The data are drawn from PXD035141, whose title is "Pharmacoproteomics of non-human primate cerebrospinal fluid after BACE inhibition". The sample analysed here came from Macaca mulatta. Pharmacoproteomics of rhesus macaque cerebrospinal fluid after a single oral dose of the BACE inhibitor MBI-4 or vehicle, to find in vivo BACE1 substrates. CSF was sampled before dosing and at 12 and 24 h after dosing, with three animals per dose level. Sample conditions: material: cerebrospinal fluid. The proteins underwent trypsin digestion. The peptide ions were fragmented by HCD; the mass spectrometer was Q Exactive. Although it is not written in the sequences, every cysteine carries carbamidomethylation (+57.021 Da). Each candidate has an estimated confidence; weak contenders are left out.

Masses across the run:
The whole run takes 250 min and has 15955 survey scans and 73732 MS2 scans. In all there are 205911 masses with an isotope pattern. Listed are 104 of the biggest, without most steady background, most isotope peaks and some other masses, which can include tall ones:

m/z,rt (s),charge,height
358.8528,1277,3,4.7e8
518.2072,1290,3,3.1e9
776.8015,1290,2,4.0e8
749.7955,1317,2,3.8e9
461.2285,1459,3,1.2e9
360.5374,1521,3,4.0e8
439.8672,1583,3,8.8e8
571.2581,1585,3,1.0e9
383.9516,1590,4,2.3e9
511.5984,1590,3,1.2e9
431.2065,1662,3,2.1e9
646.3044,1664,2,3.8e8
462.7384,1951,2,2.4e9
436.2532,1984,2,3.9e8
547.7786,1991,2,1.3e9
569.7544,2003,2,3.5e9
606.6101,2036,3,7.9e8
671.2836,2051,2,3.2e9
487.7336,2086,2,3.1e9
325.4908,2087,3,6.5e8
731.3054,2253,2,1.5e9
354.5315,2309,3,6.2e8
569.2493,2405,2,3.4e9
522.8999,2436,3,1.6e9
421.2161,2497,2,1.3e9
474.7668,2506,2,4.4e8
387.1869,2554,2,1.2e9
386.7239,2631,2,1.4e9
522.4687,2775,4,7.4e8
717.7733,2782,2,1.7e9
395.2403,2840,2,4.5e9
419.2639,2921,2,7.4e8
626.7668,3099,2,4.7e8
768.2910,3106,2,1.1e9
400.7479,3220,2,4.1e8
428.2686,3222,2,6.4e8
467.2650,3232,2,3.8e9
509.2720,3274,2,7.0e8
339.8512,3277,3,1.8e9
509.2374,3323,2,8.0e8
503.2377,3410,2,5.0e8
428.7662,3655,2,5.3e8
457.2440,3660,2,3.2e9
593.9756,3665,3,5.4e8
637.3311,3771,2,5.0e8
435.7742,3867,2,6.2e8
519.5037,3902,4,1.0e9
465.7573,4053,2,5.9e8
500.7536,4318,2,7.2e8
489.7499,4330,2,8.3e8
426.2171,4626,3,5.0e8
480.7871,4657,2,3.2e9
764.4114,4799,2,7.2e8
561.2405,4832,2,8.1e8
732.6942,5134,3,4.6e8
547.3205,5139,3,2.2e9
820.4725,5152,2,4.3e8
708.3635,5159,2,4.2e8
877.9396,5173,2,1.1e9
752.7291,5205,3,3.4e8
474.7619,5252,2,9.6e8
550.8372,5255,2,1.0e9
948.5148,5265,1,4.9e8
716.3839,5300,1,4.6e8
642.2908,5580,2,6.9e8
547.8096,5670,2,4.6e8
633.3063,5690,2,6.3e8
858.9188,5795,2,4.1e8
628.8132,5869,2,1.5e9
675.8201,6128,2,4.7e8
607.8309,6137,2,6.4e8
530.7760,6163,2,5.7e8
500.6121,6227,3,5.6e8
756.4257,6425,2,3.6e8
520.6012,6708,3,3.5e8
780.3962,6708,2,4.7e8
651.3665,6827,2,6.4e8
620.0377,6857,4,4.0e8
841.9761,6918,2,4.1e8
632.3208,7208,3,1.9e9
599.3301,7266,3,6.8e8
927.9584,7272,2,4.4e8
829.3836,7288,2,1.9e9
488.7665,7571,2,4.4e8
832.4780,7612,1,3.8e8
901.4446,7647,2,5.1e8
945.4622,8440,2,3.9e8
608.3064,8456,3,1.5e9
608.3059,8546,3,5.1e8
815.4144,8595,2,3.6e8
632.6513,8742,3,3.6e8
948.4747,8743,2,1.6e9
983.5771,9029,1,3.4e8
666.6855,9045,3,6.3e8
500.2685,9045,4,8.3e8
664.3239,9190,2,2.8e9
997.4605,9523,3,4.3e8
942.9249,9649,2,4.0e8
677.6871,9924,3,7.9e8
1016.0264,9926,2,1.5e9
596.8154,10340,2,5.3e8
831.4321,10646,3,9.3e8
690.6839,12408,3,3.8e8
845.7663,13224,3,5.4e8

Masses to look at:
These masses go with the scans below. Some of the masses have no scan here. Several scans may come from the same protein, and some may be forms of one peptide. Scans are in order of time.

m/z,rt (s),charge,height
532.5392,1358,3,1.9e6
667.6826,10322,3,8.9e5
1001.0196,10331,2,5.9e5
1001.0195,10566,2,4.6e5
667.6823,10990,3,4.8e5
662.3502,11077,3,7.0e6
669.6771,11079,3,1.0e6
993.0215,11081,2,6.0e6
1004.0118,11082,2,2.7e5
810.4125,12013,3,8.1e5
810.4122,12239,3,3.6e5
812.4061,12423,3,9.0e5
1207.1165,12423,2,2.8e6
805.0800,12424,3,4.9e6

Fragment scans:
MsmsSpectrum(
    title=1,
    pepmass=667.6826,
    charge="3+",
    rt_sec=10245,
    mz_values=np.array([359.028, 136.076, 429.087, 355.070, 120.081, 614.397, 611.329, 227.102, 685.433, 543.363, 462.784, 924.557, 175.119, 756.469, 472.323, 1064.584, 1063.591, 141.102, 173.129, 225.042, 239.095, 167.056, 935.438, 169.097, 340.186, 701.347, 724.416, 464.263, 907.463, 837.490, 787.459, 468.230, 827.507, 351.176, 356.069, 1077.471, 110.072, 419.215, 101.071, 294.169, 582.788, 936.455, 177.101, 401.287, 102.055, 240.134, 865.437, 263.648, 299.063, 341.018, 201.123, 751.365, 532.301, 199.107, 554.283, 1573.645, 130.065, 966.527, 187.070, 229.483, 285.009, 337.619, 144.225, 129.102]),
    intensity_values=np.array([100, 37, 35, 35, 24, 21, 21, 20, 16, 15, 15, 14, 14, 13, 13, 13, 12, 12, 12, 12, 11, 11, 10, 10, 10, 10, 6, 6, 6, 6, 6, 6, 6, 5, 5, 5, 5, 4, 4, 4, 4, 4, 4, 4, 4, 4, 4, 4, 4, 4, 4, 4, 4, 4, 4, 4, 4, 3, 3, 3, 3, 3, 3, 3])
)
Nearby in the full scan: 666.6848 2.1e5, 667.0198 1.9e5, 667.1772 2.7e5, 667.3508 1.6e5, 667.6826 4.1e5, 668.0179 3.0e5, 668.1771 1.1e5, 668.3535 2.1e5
Peak annotations: 102.055 = E immonium | 173.129 = a2 | 175.119 = y1 | 201.123 = b2 | 240.134 = internal-PAA | 401.287 = y3 | 462.784 = y10++ | 472.323 = y4 | 543.363 = y5 | 614.397 = y6 | 685.433 = y7 | 756.469 = y8 | 827.507 = y9 | 924.557 = y10 | 1077.471 = b10
Hits:
* SLTEEM[+15.9949]ALGEPAAAAAALLR, confident, 99%
Source protein: Dickkopf-related protein 3 (DKK3, F6WNA0)

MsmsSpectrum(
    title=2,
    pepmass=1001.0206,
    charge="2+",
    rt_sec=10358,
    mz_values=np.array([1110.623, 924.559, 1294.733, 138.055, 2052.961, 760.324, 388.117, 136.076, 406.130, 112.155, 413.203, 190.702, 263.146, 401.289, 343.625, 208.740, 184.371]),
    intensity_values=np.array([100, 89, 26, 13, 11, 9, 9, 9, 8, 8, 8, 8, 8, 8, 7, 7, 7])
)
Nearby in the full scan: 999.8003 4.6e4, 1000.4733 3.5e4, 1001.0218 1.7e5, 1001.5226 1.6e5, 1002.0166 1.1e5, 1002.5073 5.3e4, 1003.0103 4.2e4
Peak annotations: 388.117 = internal-EEM[+15.9949]-H2O | 401.289 = y3 | 406.130 = internal-EEM[+15.9949] | 413.203 = b4-H2O | 760.324 = b7-H2O | 924.559 = y10 | 1110.623 = y12 | 1294.733 = y14
Hits:
* SLTEEM[+15.9949]ALGEPAAAAAALLR, possible, 60%
Source protein: Dickkopf-related protein 3 (DKK3, F6WNA0), if the peptide is right

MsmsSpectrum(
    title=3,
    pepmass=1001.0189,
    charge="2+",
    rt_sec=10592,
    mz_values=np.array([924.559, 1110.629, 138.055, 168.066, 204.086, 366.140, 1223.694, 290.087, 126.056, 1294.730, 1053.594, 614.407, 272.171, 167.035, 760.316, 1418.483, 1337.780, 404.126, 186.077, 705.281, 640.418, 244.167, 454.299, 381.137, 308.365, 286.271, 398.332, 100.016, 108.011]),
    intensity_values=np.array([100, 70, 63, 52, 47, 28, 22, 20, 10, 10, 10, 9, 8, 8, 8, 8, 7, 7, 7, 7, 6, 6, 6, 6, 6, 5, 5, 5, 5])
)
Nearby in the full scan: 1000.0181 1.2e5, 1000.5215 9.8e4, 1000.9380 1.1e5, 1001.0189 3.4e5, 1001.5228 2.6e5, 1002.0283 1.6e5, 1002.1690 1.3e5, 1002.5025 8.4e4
Peak annotations: 614.407 = y6 | 760.316 = b7-H2O | 924.559 = y10 | 1053.594 = y11 | 1110.629 = y12 | 1223.694 = y13 | 1294.730 = y14
Hits:
* SLTEEM[+15.9949]ALGEPAAAAAALLR, probable, 90%
Source protein: Dickkopf-related protein 3 (DKK3, F6WNA0)

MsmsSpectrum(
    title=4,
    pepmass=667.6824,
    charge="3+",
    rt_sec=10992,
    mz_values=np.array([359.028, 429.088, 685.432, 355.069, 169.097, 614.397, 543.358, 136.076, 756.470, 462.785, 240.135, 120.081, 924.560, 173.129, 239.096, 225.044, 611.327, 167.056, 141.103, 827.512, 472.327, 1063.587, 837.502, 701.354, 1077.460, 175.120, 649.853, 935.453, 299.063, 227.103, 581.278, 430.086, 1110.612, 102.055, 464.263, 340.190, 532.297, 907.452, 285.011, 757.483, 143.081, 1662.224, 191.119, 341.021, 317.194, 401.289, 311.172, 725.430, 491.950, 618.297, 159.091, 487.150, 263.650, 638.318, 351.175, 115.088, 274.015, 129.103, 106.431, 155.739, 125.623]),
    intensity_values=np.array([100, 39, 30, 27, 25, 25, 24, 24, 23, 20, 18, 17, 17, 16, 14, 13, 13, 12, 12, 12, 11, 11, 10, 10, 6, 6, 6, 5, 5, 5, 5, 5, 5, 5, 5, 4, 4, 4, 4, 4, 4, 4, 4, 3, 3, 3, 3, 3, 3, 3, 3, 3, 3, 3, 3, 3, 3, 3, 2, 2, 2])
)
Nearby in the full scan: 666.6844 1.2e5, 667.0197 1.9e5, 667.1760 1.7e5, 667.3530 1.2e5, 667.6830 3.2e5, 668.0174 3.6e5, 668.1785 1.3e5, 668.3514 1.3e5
Same precursor as scan 1, but 12 min later. The peaks in common include scan 1's y4, y5, y6, y7, y8, y9, y10 and y10++.
Peak annotations: 102.055 = E immonium | 173.129 = a2 | 175.120 = y1 | 240.135 = internal-PAA | 311.172 = internal-PAAA | 401.289 = y3 | 462.785 = y10++ | 472.327 = y4 | 543.358 = y5 | 614.397 = y6 | 685.432 = y7 | 756.470 = y8 | 827.512 = y9 | 924.560 = y10 | 1077.460 = b10 | 1110.612 = y12
Hits:
* SLTEEM[+15.9949]ALGEPAAAAAALLR, confident, 99%
Source protein: Dickkopf-related protein 3 (DKK3, F6WNA0)

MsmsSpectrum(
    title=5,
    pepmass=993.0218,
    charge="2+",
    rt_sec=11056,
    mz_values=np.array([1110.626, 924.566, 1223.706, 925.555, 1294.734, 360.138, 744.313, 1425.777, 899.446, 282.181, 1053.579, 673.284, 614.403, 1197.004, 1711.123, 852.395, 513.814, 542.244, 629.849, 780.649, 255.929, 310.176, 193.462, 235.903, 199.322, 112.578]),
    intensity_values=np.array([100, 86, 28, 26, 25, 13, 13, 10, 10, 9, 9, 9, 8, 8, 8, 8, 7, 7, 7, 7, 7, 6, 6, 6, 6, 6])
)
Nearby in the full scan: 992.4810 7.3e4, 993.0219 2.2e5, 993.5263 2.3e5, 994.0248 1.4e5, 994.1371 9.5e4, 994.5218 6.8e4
Compared with scan 3, this peptide measures about 15.99 Da lighter. Shared peaks include scan 3's y6, y10, y12, y13 and y14.
Peak annotations: 360.138 = internal-TEE | 542.244 = b5-H2O | 614.403 = y6 | 673.284 = b6-H2O | 744.313 = b7-H2O | 924.566 = y10 | 1110.626 = y12 | 1223.706 = y13 | 1294.734 = y14 | 1425.777 = y15
Hits:
* SLTEEMALGEPAAAAAALLR, probable, 90%
Source protein: Dickkopf-related protein 3 (DKK3, F6WNA0)

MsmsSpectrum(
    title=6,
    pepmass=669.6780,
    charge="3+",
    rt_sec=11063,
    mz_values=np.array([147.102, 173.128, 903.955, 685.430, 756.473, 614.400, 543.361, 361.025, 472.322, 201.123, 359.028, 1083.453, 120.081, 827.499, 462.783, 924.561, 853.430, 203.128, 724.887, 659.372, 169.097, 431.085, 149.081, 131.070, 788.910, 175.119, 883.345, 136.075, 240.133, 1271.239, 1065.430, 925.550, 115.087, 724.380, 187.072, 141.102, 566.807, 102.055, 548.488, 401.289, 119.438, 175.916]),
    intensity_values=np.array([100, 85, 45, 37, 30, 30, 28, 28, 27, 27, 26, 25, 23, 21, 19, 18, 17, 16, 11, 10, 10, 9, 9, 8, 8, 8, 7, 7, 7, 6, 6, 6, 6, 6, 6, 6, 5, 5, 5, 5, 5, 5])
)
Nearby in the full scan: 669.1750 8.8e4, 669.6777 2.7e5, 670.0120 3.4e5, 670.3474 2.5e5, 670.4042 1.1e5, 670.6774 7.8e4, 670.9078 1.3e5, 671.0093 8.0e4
Against scan 1, the neutral mass is about 5.99 Da heavier. Shared peaks include scan 1's y4, y5, y6, y7, y8, y9, y10 and y10++. Moved by the same mass: that scan's b10 to 1083.453.
Peak annotations: 102.055 = E immonium | 141.102 = internal-PA-CO | 169.097 = internal-PA | 173.128 = a2 | 175.119 = y1 | 201.123 = b2 | 240.133 = internal-PAA | 401.289 = y3 | 462.783 = y10++ | 472.322 = y4 | 543.361 = y5 | 566.807 = y12++ | 614.400 = y6 | 685.430 = y7 | 724.380 = y15++ | 724.887 = y15++ isotope | 756.473 = y8 | 788.910 = y16++ | 827.499 = y9 | 853.430 = y17++ | 903.955 = y18++ | 924.561 = y10 | 1083.453 = b10
Hits:
* SLTEEMALGEPAAAAAALLR and a sodium ion in place of a proton (+21.982 Da), position not fixed by the fragments, probable, 90%
Source protein: Dickkopf-related protein 3 (DKK3, F6WNA0)

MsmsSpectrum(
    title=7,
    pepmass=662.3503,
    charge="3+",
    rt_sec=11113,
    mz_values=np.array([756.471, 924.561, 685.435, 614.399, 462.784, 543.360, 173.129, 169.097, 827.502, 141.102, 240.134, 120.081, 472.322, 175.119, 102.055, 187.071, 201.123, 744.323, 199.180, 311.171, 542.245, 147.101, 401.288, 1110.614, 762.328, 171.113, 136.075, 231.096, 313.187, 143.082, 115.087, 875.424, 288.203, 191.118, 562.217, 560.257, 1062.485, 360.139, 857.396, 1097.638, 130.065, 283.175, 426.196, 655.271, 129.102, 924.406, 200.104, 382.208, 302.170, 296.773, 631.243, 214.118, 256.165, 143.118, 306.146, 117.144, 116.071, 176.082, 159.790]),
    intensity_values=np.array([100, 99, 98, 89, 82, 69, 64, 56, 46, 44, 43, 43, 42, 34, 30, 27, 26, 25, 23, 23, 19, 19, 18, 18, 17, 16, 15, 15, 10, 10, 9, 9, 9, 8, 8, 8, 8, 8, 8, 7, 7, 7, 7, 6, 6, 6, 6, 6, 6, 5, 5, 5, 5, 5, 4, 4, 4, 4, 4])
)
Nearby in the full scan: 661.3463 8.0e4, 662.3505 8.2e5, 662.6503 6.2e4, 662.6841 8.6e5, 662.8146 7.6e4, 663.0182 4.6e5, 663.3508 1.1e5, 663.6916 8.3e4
Compared with scan 4, the neutral mass is about 16.00 Da lighter. The peaks in common include scan 4's y4, y5, y6, y7, y8, y9, y10 and y10++.
Peak annotations: 102.055 = E immonium | 115.087 = internal-AA-CO | 141.102 = internal-PA-CO | 143.082 = internal-AA | 143.118 = internal-LG-CO | 169.097 = internal-PA | 171.113 = internal-LG | 173.129 = a2 | 175.119 = y1 | 187.071 = internal-GE | 201.123 = b2 | 214.118 = internal-AAA | 231.096 = internal-TE | 240.134 = internal-PAA | 256.165 = internal-AAL | 288.203 = y2 | 302.170 = b3 | 311.171 = internal-PAAA | 360.139 = internal-TEE | 382.208 = internal-PAAAA | 401.288 = y3 | 462.784 = y10++ | 472.322 = y4 | 542.245 = b5-H2O | 543.360 = y5 | 560.257 = b5 | 614.399 = y6 | 685.435 = y7 | 744.323 = b7-H2O | 756.471 = y8 | 762.328 = b7 | 827.502 = y9 | 875.424 = b8 | 924.561 = y10
Hits:
* SLTEEMALGEPAAAAAALLR, confident, 99%
Source protein: Dickkopf-related protein 3 (DKK3, F6WNA0)

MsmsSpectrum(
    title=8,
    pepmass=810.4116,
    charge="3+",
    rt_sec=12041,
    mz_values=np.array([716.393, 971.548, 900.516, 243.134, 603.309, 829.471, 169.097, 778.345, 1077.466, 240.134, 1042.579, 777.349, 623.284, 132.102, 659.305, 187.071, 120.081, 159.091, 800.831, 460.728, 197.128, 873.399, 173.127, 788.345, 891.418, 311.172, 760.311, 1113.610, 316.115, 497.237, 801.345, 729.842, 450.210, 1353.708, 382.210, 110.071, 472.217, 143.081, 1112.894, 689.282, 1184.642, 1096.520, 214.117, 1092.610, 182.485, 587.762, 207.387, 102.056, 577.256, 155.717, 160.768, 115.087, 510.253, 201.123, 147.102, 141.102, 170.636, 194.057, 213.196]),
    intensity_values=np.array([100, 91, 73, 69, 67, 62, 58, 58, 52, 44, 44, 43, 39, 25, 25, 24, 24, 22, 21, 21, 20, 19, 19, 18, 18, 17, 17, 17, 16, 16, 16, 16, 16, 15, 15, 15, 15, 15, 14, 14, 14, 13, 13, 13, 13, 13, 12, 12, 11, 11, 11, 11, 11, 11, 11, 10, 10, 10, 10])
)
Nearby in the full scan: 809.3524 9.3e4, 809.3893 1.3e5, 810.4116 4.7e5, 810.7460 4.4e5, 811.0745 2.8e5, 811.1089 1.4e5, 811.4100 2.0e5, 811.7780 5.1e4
Relative to scan 1, the neutral mass is about 428.19 Da heavier. Recurring here: scan 1's b2 and b10. Shifted by that mass: scan 1's y1 to 603.309 (y5 here), y3 to 829.471 (y7 here), y4 to 900.516 (y8 here), y5 to 971.548 (y9 here), y6 to 1042.579 (y10 here).
Peak annotations: 102.056 = E immonium | 115.087 = internal-AA-CO | 132.102 = y1 | 141.102 = internal-PA-CO | 143.081 = internal-AA | 169.097 = internal-PA | 173.127 = a2 | 187.071 = internal-GE | 201.123 = b2 | 214.117 = internal-AAA | 240.134 = internal-PAA | 243.134 = y2-H2O | 311.172 = internal-PAAA | 316.115 = internal-GEE | 382.210 = internal-PAAAA | 472.217 = internal-RGEE | 603.309 = y5 | 689.282 = b6-H2O | 716.393 = y6 | 760.311 = b7-H2O | 829.471 = y7 | 873.399 = b8-H2O | 891.418 = b8 | 900.516 = y8 | 971.548 = y9 | 1042.579 = y10 | 1077.466 = b10 | 1113.610 = y11 | 1184.642 = y12
Hits:
* SLTEEM[+15.9949]ALGEPAAAAAALLRGEEI, confident, 99%
Source protein: Dickkopf-related protein 3 (DKK3, F6WNA0)

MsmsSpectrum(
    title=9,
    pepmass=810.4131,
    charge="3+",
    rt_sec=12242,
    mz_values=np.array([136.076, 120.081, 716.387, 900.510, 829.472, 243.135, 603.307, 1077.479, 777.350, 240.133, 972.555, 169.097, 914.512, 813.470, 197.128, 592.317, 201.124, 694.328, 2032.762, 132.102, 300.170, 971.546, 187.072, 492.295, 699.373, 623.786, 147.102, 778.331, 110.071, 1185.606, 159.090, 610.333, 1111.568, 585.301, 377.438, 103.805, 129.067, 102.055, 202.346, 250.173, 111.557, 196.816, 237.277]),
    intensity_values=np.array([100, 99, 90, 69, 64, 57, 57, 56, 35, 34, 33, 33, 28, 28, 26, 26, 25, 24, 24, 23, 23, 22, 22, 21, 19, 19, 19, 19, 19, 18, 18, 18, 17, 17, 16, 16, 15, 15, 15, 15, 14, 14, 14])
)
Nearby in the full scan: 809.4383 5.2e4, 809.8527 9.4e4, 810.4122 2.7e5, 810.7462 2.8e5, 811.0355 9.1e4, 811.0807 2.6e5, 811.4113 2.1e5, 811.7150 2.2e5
The same precursor as scan 8, but 3 min later. The peaks in common include that scan's b2, b10, y1, y5, y6, y7, y8 and y9.
Peak annotations: 102.055 = E immonium | 132.102 = y1 | 201.124 = b2 | 240.133 = internal-PAA | 243.135 = y2-H2O | 585.301 = y5-H2O | 603.307 = y5 | 699.373 = y6-NH3 | 716.387 = y6 | 778.331 = b7 | 829.472 = y7 | 900.510 = y8 | 971.546 = y9 | 1077.479 = b10
Hits:
* SLTEEM[+15.9949]ALGEPAAAAAALLRGEEI, probable, 90%
Source protein: Dickkopf-related protein 3 (DKK3, F6WNA0)

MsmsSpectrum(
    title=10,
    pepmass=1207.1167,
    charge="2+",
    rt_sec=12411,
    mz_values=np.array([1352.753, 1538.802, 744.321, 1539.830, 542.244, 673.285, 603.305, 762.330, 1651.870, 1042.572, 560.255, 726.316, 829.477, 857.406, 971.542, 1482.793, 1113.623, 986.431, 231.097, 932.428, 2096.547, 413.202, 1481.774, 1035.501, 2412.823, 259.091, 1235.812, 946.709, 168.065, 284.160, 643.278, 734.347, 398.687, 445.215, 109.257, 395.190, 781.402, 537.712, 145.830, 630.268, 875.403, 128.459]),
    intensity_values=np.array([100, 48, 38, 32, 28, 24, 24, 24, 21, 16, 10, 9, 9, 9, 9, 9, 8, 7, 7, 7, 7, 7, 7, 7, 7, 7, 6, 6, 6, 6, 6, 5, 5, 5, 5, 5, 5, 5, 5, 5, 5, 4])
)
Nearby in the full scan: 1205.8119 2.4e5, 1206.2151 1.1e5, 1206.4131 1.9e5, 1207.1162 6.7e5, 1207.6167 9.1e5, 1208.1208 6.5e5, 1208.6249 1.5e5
Relative to scan 8, the neutral mass is about 15.99 Da lighter. Recurring here: that scan's y5, y7, y9, y10 and y11.
Peak annotations: 231.097 = internal-TE | 259.091 = internal-EE | 284.160 = b3-H2O | 413.202 = b4-H2O | 542.244 = b5-H2O | 560.255 = b5 | 603.305 = y5 | 673.285 = b6-H2O | 744.321 = b7-H2O | 762.330 = b7 | 829.477 = y7 | 857.406 = b8-H2O | 875.403 = b8 | 932.428 = b9 | 971.542 = y9 | 1042.572 = y10 | 1113.623 = y11 | 1352.753 = y14 | 1481.774 = y15 | 1538.802 = y16 | 1651.870 = y17
Hits:
* SLTEEMALGEPAAAAAALLRGEEI, probable, 90%
Source protein: Dickkopf-related protein 3 (DKK3, F6WNA0)

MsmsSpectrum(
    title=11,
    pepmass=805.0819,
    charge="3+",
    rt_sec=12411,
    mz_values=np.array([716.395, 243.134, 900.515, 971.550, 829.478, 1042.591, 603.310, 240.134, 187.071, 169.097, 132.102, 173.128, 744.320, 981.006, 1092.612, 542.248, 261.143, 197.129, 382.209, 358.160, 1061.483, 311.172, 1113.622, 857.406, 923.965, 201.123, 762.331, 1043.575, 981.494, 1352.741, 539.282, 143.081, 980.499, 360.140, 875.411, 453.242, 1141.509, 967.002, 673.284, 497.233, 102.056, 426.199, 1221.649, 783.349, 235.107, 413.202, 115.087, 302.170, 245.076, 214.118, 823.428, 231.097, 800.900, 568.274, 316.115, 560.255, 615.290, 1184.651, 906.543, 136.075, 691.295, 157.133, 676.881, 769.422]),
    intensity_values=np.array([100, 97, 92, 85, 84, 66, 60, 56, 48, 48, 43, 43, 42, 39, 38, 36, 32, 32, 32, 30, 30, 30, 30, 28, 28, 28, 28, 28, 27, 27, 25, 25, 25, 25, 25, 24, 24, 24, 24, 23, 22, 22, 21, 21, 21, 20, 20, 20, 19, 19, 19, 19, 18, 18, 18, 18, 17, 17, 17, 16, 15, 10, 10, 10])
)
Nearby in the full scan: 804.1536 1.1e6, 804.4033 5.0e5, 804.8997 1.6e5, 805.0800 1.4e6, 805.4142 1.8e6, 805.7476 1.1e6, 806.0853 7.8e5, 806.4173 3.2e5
The same neutral mass as scan 10, at another charge and at about the same time. Shared peaks include scan 10's b7, b8, y5, y7, y9, y10, y11 and y14.
Peak annotations: 102.056 = E immonium | 115.087 = internal-AA-CO | 132.102 = y1 | 143.081 = internal-AA | 169.097 = internal-PA | 173.128 = a2 | 187.071 = internal-GE | 201.123 = b2 | 214.118 = internal-AAA | 231.097 = internal-TE | 240.134 = internal-PAA | 243.134 = y2-H2O | 261.143 = y2 | 302.170 = b3 | 311.172 = internal-PAAA | 316.115 = internal-GEE | 360.140 = internal-TEE | 382.209 = internal-PAAAA | 413.202 = b4-H2O | 453.242 = internal-PAAAAA | 542.248 = b5-H2O | 560.255 = b5 | 603.310 = y5 | 673.284 = b6-H2O | 676.881 = y14++ | 691.295 = b6 | 716.395 = y6 | 744.320 = b7-H2O | 762.331 = b7 | 829.478 = y7 | 857.406 = b8-H2O | 875.411 = b8 | 900.515 = y8 | 971.550 = y9 | 1042.591 = y10 | 1061.483 = b10 | 1113.622 = y11 | 1184.651 = y12 | 1352.741 = y14
Hits:
* SLTEEMALGEPAAAAAALLRGEEI, confident, 99%
Source protein: Dickkopf-related protein 3 (DKK3, F6WNA0)

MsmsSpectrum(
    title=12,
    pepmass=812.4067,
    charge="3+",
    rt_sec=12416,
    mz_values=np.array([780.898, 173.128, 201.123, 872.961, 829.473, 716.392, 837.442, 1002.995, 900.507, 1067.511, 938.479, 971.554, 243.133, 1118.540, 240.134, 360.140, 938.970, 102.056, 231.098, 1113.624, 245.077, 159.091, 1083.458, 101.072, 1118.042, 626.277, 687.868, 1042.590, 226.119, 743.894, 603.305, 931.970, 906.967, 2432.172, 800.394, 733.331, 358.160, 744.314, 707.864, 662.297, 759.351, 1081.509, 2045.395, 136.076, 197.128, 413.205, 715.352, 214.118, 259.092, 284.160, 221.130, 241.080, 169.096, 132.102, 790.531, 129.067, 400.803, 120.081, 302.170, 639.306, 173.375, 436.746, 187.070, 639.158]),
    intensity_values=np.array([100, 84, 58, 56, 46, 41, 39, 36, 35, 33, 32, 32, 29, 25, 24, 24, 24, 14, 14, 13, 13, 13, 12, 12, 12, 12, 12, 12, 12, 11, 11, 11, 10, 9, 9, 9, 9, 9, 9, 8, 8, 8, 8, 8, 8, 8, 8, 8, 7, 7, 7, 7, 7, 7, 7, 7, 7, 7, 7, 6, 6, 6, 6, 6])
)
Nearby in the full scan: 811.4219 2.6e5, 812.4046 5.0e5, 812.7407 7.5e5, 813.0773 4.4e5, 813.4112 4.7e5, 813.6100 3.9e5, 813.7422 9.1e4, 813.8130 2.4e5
Compared with scan 11, this peptide measures about 21.97 Da heavier. Shared peaks include that scan's y1, y5, y6, y7, y8, y9, y10 and y11. Moved by the same mass: scan 11's b10 to 1083.458.
Peak annotations: 102.056 = E immonium | 132.102 = y1 | 169.096 = internal-PA | 173.128 = a2 | 187.070 = internal-GE | 201.123 = b2 | 214.118 = internal-AAA | 231.098 = internal-TE | 240.134 = internal-PAA | 241.080 = internal-EE-H2O | 243.133 = y2-H2O | 259.092 = internal-EE | 284.160 = b3-H2O | 302.170 = b3 | 360.140 = internal-TEE | 413.205 = b4-H2O | 603.305 = y5 | 716.392 = y6 | 744.314 = b7-H2O | 780.898 = y16++ | 829.473 = y7 | 837.442 = y17++ | 872.961 = y18++ | 900.507 = y8 | 938.479 = y19++ | 971.554 = y9 | 1002.995 = y20++ | 1042.590 = y10 | 1067.511 = y21++ | 1083.458 = b10 | 1113.624 = y11 | 1118.042 = y22++ | 1118.540 = y22++ isotope
Hits:
* SLTEEMALGEPAAAAAALLRGEEI plus a sodium ion in place of a proton (+21.982 Da), site not determined, probable, 90%
Source protein: Dickkopf-related protein 3 (DKK3, F6WNA0)

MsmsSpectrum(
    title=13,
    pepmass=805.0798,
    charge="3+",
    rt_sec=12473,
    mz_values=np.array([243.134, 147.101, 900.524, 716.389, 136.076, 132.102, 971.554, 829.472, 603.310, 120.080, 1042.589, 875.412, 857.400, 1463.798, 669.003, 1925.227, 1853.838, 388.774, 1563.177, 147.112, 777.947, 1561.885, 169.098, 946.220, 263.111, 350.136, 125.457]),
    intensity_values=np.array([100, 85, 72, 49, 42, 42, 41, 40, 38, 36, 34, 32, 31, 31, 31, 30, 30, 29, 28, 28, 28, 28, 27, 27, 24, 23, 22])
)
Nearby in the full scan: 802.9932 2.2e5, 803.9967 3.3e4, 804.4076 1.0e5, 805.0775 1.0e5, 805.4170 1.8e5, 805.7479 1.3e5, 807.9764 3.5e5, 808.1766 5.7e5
Same neutral mass as scan 10, at another charge. Shared peaks include that scan's b8, y5, y7, y9 and y10.
Peak annotations: 132.102 = y1 | 169.098 = internal-PA | 243.134 = y2-H2O | 603.310 = y5 | 716.389 = y6 | 829.472 = y7 | 857.400 = b8-H2O | 875.412 = b8 | 900.524 = y8 | 971.554 = y9 | 1042.589 = y10 | 1463.798 = y15-H2O
Hits:
* SLTEEMALGEPAAAAAALLRGEEI, probable, 90%
Source protein: Dickkopf-related protein 3 (DKK3, F6WNA0)

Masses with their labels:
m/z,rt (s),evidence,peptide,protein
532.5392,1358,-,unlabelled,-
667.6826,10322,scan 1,SLTEEM[+15.9949]ALGEPAAAAAALLR,DKK3
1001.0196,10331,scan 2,SLTEEM[+15.9949]ALGEPAAAAAALLR (uncertain),"DKK3, if the peptide is right"
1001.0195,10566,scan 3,SLTEEM[+15.9949]ALGEPAAAAAALLR,DKK3
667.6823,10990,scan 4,SLTEEM[+15.9949]ALGEPAAAAAALLR,DKK3
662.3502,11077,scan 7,SLTEEMALGEPAAAAAALLR,DKK3
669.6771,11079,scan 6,"SLTEEMALGEPAAAAAALLR plus a sodium ion in place of a proton (+21.982 Da), site not determined",DKK3
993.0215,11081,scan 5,SLTEEMALGEPAAAAAALLR,DKK3
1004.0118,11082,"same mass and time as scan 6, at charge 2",SLTEEMALGEPAAAAAALLR + a sodium ion in place of a proton (+21.982 Da) (site open),DKK3
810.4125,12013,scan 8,SLTEEM[+15.9949]ALGEPAAAAAALLRGEEI,DKK3
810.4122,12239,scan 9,SLTEEM[+15.9949]ALGEPAAAAAALLRGEEI,DKK3
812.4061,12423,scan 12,"SLTEEMALGEPAAAAAALLRGEEI, carrying a sodium ion in place of a proton (+21.982 Da) at an undetermined site",DKK3
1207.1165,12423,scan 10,SLTEEMALGEPAAAAAALLRGEEI,DKK3
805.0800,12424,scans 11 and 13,SLTEEMALGEPAAAAAALLRGEEI,DKK3

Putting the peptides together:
- Scans 1, 3, 4, 5, 6, 7, 8, 9, 10, 11, 12 and 13: 2 peptides of Dickkopf-related protein 3 (DKK3, F6WNA0). These scans cover residues 327-350 of its 350 residues. Scan 2 may belong here too.